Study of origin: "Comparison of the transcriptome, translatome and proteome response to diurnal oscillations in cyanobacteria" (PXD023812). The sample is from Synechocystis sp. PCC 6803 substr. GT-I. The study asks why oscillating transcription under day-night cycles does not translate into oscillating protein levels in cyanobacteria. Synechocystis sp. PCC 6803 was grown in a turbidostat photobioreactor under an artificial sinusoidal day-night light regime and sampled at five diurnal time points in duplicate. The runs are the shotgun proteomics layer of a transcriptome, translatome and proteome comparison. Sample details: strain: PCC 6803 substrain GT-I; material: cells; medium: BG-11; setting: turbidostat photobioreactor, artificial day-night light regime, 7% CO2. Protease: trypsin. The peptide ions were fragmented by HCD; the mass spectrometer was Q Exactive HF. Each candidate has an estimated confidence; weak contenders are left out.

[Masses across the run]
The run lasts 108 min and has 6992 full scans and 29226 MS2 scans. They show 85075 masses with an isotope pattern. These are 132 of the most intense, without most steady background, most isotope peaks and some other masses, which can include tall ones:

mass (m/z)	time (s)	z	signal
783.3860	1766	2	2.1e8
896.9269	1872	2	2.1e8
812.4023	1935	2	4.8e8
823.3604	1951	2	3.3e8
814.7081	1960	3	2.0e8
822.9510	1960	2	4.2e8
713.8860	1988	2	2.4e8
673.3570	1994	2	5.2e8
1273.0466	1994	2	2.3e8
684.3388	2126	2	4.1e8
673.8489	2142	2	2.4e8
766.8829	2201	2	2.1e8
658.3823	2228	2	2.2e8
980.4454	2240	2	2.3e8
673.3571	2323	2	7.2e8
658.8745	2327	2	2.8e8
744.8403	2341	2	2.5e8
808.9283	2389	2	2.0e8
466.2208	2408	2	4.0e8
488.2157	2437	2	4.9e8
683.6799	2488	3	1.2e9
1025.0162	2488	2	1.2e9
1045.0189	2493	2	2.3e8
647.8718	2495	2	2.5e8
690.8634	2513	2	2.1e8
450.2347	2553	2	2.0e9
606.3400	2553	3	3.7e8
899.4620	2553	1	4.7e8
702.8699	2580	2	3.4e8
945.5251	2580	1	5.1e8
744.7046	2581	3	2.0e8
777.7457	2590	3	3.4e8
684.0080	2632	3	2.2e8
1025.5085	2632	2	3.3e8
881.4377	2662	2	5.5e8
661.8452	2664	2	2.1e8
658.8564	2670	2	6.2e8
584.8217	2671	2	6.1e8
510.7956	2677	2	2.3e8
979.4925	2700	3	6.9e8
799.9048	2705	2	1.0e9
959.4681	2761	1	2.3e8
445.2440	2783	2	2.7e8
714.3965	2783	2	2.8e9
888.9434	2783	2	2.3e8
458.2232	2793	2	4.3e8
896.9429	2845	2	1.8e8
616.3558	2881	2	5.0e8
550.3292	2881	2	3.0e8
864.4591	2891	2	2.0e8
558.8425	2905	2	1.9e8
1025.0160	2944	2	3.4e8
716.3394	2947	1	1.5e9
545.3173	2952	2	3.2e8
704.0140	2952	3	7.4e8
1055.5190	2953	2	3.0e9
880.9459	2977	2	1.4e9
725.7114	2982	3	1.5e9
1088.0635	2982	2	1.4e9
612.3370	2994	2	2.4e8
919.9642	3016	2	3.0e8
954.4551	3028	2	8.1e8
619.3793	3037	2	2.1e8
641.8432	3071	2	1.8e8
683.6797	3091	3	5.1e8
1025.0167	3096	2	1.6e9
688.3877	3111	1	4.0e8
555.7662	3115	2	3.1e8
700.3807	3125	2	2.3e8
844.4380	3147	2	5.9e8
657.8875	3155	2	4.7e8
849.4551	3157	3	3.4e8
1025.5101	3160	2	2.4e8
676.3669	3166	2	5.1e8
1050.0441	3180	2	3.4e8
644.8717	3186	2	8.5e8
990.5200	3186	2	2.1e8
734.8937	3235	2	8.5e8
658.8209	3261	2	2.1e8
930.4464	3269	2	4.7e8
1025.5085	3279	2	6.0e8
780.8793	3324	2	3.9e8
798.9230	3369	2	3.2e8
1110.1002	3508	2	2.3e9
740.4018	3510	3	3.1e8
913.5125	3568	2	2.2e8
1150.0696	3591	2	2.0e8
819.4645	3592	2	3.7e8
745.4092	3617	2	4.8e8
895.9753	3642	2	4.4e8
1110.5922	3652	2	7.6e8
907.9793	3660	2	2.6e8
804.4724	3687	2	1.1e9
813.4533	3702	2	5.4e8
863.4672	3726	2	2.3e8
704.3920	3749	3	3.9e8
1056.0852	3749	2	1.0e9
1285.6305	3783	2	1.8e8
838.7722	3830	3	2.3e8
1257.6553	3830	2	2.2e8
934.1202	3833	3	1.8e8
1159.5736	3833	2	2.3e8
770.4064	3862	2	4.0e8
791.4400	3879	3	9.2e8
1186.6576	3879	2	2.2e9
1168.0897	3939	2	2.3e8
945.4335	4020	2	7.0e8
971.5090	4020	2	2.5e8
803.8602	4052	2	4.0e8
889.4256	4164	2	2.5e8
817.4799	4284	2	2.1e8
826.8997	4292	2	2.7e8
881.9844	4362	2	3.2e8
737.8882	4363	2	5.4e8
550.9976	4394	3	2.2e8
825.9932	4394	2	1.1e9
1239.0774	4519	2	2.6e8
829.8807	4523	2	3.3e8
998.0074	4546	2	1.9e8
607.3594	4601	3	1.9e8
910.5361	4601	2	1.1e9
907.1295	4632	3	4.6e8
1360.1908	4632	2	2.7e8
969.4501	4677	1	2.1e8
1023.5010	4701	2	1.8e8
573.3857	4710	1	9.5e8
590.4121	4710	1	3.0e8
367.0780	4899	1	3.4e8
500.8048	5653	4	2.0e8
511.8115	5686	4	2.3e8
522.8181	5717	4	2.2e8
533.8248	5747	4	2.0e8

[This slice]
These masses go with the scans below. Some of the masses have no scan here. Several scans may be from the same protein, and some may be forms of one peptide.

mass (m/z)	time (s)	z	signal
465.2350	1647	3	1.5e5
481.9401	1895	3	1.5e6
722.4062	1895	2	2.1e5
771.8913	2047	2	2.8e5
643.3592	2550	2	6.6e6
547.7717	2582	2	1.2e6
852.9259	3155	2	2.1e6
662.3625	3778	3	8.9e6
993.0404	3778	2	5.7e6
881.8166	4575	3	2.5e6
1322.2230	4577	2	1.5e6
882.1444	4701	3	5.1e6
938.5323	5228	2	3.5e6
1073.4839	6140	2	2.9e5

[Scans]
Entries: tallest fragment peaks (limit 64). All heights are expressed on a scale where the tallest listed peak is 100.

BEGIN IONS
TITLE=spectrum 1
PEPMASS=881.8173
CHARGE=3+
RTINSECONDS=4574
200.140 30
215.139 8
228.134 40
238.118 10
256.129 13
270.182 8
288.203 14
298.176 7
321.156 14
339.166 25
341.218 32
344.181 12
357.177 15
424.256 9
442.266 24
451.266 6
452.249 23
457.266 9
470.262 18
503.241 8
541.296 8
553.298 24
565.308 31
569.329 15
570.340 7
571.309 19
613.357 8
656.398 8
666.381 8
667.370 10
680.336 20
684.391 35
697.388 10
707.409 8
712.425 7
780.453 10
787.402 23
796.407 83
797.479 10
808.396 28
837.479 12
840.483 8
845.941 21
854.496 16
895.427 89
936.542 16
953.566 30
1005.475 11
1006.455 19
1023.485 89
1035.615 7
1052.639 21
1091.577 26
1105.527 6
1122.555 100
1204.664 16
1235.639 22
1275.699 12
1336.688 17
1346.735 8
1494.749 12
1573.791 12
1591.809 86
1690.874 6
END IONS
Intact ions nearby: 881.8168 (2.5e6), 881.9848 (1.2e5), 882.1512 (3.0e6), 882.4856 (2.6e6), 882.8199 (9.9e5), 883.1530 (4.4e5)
Putative peptide: NLLTEILGVVPGTTIVQSQDNYIR (secure, 99%)
Interpreted peaks: y9+ at 1122.555; y8+ at 1023.485; y7+ at 895.427; y14+ at 1591.809; y14++ at 796.407; b2+ at 228.134; b6+ at 684.391; b3+ at 341.218; y4+ at 565.308; b9+ at 953.566; a2+ at 200.140; y6+ at 808.396; b5-H2O+ at 553.298; b4+ at 442.266; y14-H2O++ at 787.402; y10+ at 1235.639; y15++ at 845.941; b10+ at 1052.639; y5+ at 680.336; b5+ at 571.309; y8-NH3+ at 1006.455; int. PGTTI at 470.262; y11+ at 1336.688; b9-NH3+ at 936.542; b8+ at 854.496; int. PGTT at 357.177; int. PGTTIV at 569.329; y2+ at 288.203; int. PGT at 256.129; int. LTE at 344.181; y13+ at 1494.749; b8-NH3+ at 837.479; y14-H2O+ at 1573.791; y8-H2O+ at 1005.475; int. PGT-H2O at 238.118; b7+ at 797.479; b6-NH3+ at 667.370; b7-NH3+ at 780.453; int. LLTE at 457.266; b4-H2O+ at 424.256; int. LT at 215.139; b6-H2O+ at 666.381; int. LGV at 270.182; y8-H2O++ at 503.241; a6+ at 656.398; b10-NH3+ at 1035.615; y15+ at 1690.874; y9-NH3+ at 1105.527; y3+ at 451.266
Looks chimeric with: TTLTAAITMTLAELGGAK (2+, m/z 881.98): y11+ at 1091.577; y12+ at 1204.664; y13+ at 1275.699; y14+ at 1346.735

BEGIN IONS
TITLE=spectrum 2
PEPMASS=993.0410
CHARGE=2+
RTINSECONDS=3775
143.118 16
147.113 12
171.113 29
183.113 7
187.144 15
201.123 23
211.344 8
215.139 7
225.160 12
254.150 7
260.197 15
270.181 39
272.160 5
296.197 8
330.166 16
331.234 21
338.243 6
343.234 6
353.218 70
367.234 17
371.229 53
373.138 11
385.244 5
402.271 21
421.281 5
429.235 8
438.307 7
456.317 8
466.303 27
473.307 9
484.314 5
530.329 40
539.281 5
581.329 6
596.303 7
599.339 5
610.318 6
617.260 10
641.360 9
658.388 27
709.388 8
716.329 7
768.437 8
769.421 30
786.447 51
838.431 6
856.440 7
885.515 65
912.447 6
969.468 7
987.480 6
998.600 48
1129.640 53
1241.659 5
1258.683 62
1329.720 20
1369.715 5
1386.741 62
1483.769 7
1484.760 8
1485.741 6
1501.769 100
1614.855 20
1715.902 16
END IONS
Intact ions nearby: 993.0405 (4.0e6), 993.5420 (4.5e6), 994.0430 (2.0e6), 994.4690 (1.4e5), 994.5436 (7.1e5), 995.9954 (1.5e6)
Putative peptide: GLVTIDGAEMLVQQGAAALK (secure, 99%)
Interpreted peaks: y15+ at 1501.769; b4-H2O+ at 353.218; y9+ at 885.515; y14+ at 1386.741; y12+ at 1258.683; b4+ at 371.229; y11+ at 1129.640; y8+ at 786.447; y10+ at 998.600; y6+ at 530.329; b3+ at 270.181; y8-NH3+ at 769.421; b2+ at 171.113; b5-H2O+ at 466.303; y7+ at 658.388; int. VT at 201.123; y3+ at 331.234; y4+ at 402.271; y16+ at 1614.855; y13+ at 1329.720; y17+ at 1715.902; a2+ at 143.118; int. TID at 330.166; int. TI-CO at 187.144; y2+ at 260.197; y1+ at 147.113; int. DGAE at 373.138; y5+ at 473.307; y7-NH3+ at 641.360; b8-H2O+ at 709.388; y15-H2O+ isotope at 1484.760; int. VTID at 429.235; a5+ at 456.317; b10-H2O+ at 969.468; y15-H2O+ at 1483.769; int. VT-H2O at 183.113; int. TI at 215.139; b9+ at 856.440; b10+ at 987.480; b6-H2O+ at 581.329; a4+ at 343.234; b9-H2O+ at 838.431; b5+ at 484.314; y12-NH3+ at 1241.659; b6+ at 599.339; y4-NH3+ at 385.244; y14-NH3+ at 1369.715

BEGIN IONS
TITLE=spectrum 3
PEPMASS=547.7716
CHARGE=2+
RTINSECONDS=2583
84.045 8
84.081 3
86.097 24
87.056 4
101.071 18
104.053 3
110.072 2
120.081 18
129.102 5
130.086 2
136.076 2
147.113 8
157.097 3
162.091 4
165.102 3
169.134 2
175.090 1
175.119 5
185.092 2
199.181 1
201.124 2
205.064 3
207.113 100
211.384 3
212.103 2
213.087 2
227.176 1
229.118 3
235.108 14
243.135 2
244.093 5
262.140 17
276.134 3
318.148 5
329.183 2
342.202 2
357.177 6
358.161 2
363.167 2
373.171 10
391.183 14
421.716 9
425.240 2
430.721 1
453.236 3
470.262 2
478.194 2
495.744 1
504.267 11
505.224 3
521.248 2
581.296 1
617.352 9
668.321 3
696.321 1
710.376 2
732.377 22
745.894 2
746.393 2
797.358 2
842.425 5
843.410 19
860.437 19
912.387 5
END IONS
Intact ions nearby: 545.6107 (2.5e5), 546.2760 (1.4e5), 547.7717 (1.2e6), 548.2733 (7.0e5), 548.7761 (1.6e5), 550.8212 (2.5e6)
Putative peptide: SFQDLIEDK (secure, 99%)
Interpreted peaks: a2+ at 207.113; imm. L/I at 86.097; y6+ at 732.377; y7+ at 860.437; y7-NH3+ at 843.410; imm. Q at 101.071; imm. F at 120.081; y2+ at 262.140; b2+ at 235.108; y3+ at 391.183; y4+ at 504.267; y3-H2O+ at 373.171; y7-H2O++ at 421.716; y5+ at 617.352; imm. E-H2O at 84.045; y1+ at 147.113; int. QDL at 357.177; int. QD at 244.093; y1-H2O+ at 129.102; y7-H2O+ at 842.425; int. FQ at 276.134; int. DL at 229.118; imm. K-NH3 at 84.081; y1-NH3+ at 130.086; int. DLI at 342.202; int. IE at 243.135; b4+ at 478.194; int. QDLI at 470.262; int. IED at 358.161; int. DL-CO at 201.124; b3+ at 363.167; int. LI-CO at 199.181; y8-NH3++ at 495.744; int. LI at 227.176; y7++ at 430.721

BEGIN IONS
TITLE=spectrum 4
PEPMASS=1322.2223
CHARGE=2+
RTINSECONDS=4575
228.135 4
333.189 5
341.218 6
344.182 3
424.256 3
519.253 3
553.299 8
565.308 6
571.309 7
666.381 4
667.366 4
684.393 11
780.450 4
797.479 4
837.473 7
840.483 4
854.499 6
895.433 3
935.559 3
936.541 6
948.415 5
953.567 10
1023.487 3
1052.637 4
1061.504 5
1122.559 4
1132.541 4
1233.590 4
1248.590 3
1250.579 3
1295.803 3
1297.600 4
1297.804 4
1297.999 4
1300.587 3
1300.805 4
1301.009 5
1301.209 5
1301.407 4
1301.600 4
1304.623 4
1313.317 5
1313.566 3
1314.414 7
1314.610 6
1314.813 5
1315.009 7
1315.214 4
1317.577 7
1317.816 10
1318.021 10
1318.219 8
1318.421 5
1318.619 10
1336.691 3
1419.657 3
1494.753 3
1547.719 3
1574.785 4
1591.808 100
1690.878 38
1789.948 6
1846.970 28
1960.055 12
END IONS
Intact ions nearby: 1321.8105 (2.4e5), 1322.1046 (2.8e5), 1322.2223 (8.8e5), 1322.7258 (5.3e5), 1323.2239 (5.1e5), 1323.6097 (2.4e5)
Same neutral mass as scan 1, at another charge and at about the same time. The peaks in common include that scan's y4+, y7+, y8+, y9+, y11+, y13+, y14+ and y15+.
Putative peptide: NLLTEILGVVPGTTIVQSQDNYIR (secure, 99%)
Interpreted peaks: y14+ at 1591.808; y15+ at 1690.878; y17+ at 1846.970; y18+ at 1960.055; b6+ at 684.393; b9+ at 953.567; b5-H2O+ at 553.299; b5+ at 571.309; b8-NH3+ at 837.473; b3+ at 341.218; y16+ at 1789.948; b8+ at 854.499; b9-NH3+ at 936.541; y4+ at 565.308; b6-H2O+ at 666.381; b7+ at 797.479; b2+ at 228.135; b7-NH3+ at 780.450; y14-NH3+ at 1574.785; b10+ at 1052.637; b6-NH3+ at 667.366; y9+ at 1122.559; y13+ at 1494.753; b9-H2O+ at 935.559; b4-H2O+ at 424.256; y7+ at 895.433; int. LTE at 344.182; y8+ at 1023.487; y11+ at 1336.691

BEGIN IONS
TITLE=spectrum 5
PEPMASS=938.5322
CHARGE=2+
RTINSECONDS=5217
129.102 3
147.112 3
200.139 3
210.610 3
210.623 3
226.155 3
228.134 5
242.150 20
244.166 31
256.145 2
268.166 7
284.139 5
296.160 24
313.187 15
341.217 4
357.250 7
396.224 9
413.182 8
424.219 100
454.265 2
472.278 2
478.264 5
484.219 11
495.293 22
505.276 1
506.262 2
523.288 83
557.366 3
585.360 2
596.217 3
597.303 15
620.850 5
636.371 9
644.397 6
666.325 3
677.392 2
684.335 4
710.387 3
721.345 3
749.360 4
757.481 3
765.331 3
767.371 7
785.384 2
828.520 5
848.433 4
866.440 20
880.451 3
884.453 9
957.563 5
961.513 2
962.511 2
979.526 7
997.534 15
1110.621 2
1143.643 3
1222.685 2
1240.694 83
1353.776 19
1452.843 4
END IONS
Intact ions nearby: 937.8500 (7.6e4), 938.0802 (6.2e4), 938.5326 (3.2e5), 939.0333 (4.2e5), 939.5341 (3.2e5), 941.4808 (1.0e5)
Putative peptide: [-17.0265]-QALQVLPWEALSTVIPK (secure, 99%)
Interpreted peaks: b4+ at 424.219; b5+ at 523.288; y11+ at 1240.694; y2+ at 244.166; b3+ at 296.160; a5+ at 495.293; int. LQ at 242.150; y12+ at 1353.776; int. ALQ at 313.187; int. PWEAL at 597.303; int. PWEA at 484.219; a4+ at 396.224; b6+ at 636.371; int. PWE at 413.182; y3+ at 357.250; a3+ at 268.166; y6+ at 644.397; y9+ at 957.563; y8+ at 828.520; int. PW at 284.139; y11++ at 620.850; int. QV at 228.134; y13+ at 1452.843; int. LQV at 341.217; int. PWEALS at 684.335; y1+ at 147.112; int. QV-CO at 200.139; y2-H2O+ at 226.155; y5+ at 557.366; y7+ at 757.481; y10+ at 1143.643; y1-H2O+ at 129.102; b5-NH3+ at 506.262; y12++ at 677.392; y11-H2O+ at 1222.685; int. PW-CO at 256.145; b5-H2O+ at 505.276

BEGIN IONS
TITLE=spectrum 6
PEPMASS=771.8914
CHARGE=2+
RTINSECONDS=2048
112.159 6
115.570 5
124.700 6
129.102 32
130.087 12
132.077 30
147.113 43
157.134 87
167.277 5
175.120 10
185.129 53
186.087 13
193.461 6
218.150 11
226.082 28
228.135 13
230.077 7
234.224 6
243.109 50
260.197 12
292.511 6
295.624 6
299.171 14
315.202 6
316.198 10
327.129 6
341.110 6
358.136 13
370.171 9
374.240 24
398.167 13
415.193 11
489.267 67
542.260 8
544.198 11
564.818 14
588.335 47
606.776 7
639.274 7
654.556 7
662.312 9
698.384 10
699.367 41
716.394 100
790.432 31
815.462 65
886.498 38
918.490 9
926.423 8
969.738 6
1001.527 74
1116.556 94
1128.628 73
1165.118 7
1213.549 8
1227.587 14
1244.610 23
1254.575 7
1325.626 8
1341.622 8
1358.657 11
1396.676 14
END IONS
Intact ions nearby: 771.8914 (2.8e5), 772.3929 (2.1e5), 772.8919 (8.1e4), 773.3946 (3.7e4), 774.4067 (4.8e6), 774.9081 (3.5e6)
Putative peptide: ALNQDDAVQVDNLK (secure, 99%)
Interpreted peaks: y6+ at 716.394; y10+ at 1116.556; a2+ at 157.134; y9+ at 1001.527; y4+ at 489.267; y7+ at 815.462; b2+ at 185.129; int. NQ at 243.109; y5+ at 588.335; y1+ at 147.113; y6-NH3+ at 699.367; y8+ at 886.498; y1-H2O+ at 129.102; y3+ at 374.240; y11+ at 1244.610; b3+ at 299.171; b13+ at 1396.676; y11-NH3+ at 1227.587; int. NQD at 358.136; int. LN at 228.135; y2+ at 260.197; y1-NH3+ at 130.087; y12+ at 1358.657; y6-H2O+ at 698.384; y12-NH3+ at 1341.622; b5+ at 542.260; b6-H2O+ at 639.274; int. DN at 230.077
Looks chimeric with: SAANAPIQGSSADIIK (2+, m/z 771.91): b5+ at 415.193; y8+ at 790.432; y9+ at 918.490; y11+ at 1128.628

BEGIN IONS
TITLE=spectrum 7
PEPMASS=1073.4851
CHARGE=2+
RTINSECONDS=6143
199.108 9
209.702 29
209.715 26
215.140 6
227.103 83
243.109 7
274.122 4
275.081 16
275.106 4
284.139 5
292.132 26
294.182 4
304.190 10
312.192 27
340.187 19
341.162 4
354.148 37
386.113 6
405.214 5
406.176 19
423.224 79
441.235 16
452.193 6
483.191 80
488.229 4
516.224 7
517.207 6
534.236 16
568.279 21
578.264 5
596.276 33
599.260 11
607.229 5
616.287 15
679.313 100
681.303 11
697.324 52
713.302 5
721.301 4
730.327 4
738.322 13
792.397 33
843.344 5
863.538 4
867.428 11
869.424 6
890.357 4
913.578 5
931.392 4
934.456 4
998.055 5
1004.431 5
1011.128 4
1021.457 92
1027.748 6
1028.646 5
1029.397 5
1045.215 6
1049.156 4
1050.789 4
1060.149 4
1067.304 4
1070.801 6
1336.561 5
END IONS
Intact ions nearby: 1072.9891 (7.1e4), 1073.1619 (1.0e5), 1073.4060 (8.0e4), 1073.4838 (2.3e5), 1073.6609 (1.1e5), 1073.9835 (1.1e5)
Putative peptide: C[+39.9949]LPEITLGEEPWGFQNC[+57.0215]L (favoured, 70%)
Interpreted peaks: b6-H2O+ at 679.313; y8+ at 1021.457; int. PE at 227.103; b4+ at 483.191; b6+ at 697.324; b3+ at 354.148; b7-H2O+ at 792.397; b5+ at 596.276; y2+ at 292.132; a5+ at 568.279; int. LPE at 340.187; y3+ at 406.176; int. PEIT at 441.235; y4+ at 534.236; int. NC[+57.0215] at 275.081; int. PWGFQ at 616.287; y6+ at 738.322; b8+ at 867.428; y5+ at 681.303; int. PE-CO at 199.108; y4-H2O+ at 516.224; int. QN at 243.109; y4-NH3+ at 517.207; int. IT at 215.140; y11+ at 1336.561; y8-NH3+ at 1004.431; b5-H2O+ at 578.264; int. PW at 284.139; int. PWGF at 488.229; int. PWG at 341.162; y2-H2O+ at 274.122; y6-NH3+ at 721.301; int. PWGFQN at 730.327

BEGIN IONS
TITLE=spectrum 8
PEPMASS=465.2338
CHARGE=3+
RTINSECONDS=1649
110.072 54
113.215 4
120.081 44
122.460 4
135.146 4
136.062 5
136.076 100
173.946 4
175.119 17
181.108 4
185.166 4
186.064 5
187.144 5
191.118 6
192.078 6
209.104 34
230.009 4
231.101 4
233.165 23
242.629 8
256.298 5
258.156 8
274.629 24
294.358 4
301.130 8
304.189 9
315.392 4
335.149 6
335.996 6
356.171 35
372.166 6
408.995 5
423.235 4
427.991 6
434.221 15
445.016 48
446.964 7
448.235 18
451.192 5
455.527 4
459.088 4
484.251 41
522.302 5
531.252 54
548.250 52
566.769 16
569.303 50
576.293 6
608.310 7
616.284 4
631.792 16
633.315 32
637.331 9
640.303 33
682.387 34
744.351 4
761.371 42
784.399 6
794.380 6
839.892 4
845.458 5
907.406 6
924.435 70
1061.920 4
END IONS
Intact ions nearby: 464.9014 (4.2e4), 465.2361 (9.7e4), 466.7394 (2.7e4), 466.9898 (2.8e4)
Putative peptide: IFAHYQGQLC[+57.0215]R picked at isotope +1 (secure, 99%)
Interpreted peaks: imm. Y at 136.076; y7+ at 924.435; y8++ at 531.252; imm. H at 110.072; imm. F at 120.081; y6+ at 761.371; int. FAH at 356.171; int. AH at 209.104; y10++ at 640.303; y5+ at 633.315; a2+ at 233.165; y3+ at 448.235; y1+ at 175.119; y10-NH3++ at 631.792; y9++ at 566.769; int. HY at 301.130; y7-NH3+ at 907.406; y2+ at 335.149; int. AHY at 372.166; y4+ at 576.293; y5-NH3+ at 616.284; y6-NH3+ at 744.351; int. AH-CO at 181.108

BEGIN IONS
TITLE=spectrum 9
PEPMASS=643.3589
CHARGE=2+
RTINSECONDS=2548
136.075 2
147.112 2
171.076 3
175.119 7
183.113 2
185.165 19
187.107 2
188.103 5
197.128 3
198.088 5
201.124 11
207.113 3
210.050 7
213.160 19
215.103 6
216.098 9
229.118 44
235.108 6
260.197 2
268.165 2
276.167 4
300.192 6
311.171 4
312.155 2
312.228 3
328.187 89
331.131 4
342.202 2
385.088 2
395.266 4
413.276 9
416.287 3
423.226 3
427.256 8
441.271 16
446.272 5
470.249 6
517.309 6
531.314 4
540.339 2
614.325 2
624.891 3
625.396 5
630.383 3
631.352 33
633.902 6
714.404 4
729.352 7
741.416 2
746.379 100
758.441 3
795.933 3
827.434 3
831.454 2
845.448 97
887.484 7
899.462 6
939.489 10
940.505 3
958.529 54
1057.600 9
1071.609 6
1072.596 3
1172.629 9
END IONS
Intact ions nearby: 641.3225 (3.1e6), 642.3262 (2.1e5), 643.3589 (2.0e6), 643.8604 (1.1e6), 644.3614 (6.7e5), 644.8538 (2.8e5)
Putative peptide: [+42.0106]-ATIAEINDKLR (secure, 98%)
Interpreted peaks: b3+ at 328.187; y8+ at 958.529; int. IAEI at 427.256; y7+ at 887.484; y1+ at 175.119; a3+ at 300.192; y9+ at 1071.609; b2+ at 215.103; y8-H2O+ at 940.505; y6+ at 758.441; a2+ at 187.107; y6-NH3+ at 741.416

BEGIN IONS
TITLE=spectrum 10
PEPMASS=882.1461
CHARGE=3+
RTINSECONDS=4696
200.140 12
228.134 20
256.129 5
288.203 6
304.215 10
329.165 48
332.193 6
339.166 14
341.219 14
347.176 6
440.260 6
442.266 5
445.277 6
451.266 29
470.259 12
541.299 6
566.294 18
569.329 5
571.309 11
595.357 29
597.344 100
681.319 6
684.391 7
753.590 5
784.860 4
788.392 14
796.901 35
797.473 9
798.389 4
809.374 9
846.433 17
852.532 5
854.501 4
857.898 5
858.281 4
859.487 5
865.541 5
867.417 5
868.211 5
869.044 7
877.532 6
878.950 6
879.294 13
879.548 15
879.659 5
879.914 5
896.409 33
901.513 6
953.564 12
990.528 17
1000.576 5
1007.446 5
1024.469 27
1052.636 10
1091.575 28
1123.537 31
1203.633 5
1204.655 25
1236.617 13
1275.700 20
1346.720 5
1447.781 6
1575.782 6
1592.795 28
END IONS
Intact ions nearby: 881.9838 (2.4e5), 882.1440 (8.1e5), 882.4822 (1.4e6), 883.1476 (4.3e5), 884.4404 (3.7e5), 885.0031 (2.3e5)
Compared with scan 1, this peptide measures about 0.99 Da heavier. The peaks in common include scan 1's b5+, b6+, b7+, b8+, b9+, b10+, y2+ and y3+. Moved by the same mass: that scan's y4+ to 566.294, y5+ to 681.319, y6+ to 809.374, y7+ to 896.409, y8+ to 1024.469.
Putative peptide: NLLTEILGVVPGTTIVQSQDN[+0.9840]YIR (secure, 99%)
Interpreted peaks: y14++ at 796.901; y7+ at 896.409; y9+ at 1123.537; y3+ at 451.266; y14+ at 1592.795; y8+ at 1024.469; b2+ at 228.134; y4+ at 566.294; y15++ at 846.433; y14-NH3++ at 788.392; b3+ at 341.219; y10+ at 1236.617; a2+ at 200.140; int. PGTTI at 470.259; b9+ at 953.564; b5+ at 571.309; b10+ at 1052.636; y6+ at 809.374; b7+ at 797.473; b6+ at 684.391; y5+ at 681.319; y2+ at 288.203; y14-NH3+ at 1575.782; b4+ at 442.266; int. PGT at 256.129; y8-NH3+ at 1007.446; int. PGTTIV at 569.329; b8+ at 854.501

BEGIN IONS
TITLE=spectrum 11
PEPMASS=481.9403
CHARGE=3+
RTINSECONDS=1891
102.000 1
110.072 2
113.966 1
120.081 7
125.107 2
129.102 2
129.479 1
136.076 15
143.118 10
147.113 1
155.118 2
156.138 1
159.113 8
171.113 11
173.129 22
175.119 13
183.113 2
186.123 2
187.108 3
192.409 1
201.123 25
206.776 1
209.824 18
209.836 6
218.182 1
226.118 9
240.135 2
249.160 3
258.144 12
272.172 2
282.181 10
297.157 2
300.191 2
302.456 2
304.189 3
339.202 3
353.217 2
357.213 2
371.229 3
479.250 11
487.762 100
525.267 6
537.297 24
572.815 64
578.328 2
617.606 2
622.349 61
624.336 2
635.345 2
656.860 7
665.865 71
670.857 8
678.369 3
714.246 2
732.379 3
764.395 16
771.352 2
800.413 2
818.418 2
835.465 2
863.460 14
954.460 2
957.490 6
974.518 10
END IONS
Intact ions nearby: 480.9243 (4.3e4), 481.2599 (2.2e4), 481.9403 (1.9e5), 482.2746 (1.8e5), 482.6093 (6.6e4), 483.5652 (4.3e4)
Putative peptide: LSVAVPQASPYRR (secure, 99%)
Interpreted peaks: y8++ at 487.762; y12++ at 665.865; y10++ at 572.815; y11++ at 622.349; b2+ at 201.123; y9++ at 537.297; a2+ at 173.129; imm. Y at 136.076; y1+ at 175.119; int. SVA at 258.144; int. VA at 171.113; y8-NH3++ at 479.250; b3-H2O+ at 282.181; int. VA-CO at 143.118; y8+ at 974.518; int. PQ at 226.118; int. SV-CO at 159.113; y12-H2O++ at 656.860; y8-NH3+ at 957.490; y6-NH3+ at 732.379; int. SV at 187.108; b4+ at 371.229; y5+ at 678.369; int. PQA at 297.157; b2-H2O+ at 183.113; b9-H2O+ at 835.465; b3+ at 300.191; b4-H2O+ at 353.217; int. SVA-H2O at 240.135; b12++ at 635.345; int. SVAV at 357.213

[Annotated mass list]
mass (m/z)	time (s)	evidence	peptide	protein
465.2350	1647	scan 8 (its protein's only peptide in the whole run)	IFAHYQGQLC[+57.0215]R picked at isotope +1	tmk (rests on one peptide)
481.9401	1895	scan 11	LSVAVPQASPYRR	hisG
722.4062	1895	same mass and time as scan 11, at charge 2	LSVAVPQASPYRR	hisG
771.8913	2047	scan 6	ALNQDDAVQVDNLK	Circadian input-output histidine kinase CikA (Q6ZES0)
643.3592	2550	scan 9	[+42.0106]-ATIAEINDKLR	Slr0689 protein (P72961)
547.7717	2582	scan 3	SFQDLIEDK	Uncharacterized protein (Q6ZEK4)
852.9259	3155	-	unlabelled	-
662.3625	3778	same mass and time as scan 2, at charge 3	GLVTIDGAEMLVQQGAAALK	aroE
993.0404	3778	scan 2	GLVTIDGAEMLVQQGAAALK	aroE
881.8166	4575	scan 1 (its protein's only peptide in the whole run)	NLLTEILGVVPGTTIVQSQDNYIR	Sll1620 protein (P73730) (rests on one peptide)
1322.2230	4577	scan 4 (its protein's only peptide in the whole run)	NLLTEILGVVPGTTIVQSQDNYIR	Sll1620 protein (P73730) (rests on one peptide)
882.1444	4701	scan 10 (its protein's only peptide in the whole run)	NLLTEILGVVPGTTIVQSQDN[+0.9840]YIR	Sll1620 protein (P73730) (rests on one peptide)
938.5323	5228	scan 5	[-17.0265]-QALQVLPWEALSTVIPK	aroE
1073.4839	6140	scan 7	C[+39.9949]LPEITLGEEPWGFQNC[+57.0215]L (uncertain)	Uncharacterized protein (Q6ZEK4), if the peptide is right

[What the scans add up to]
- Scans 2 and 5: 2 peptides of Shikimate dehydrogenase (NADP(+)) (aroE, P74591). These scans cover residues 176-192 and 247-266 of its 290 residues.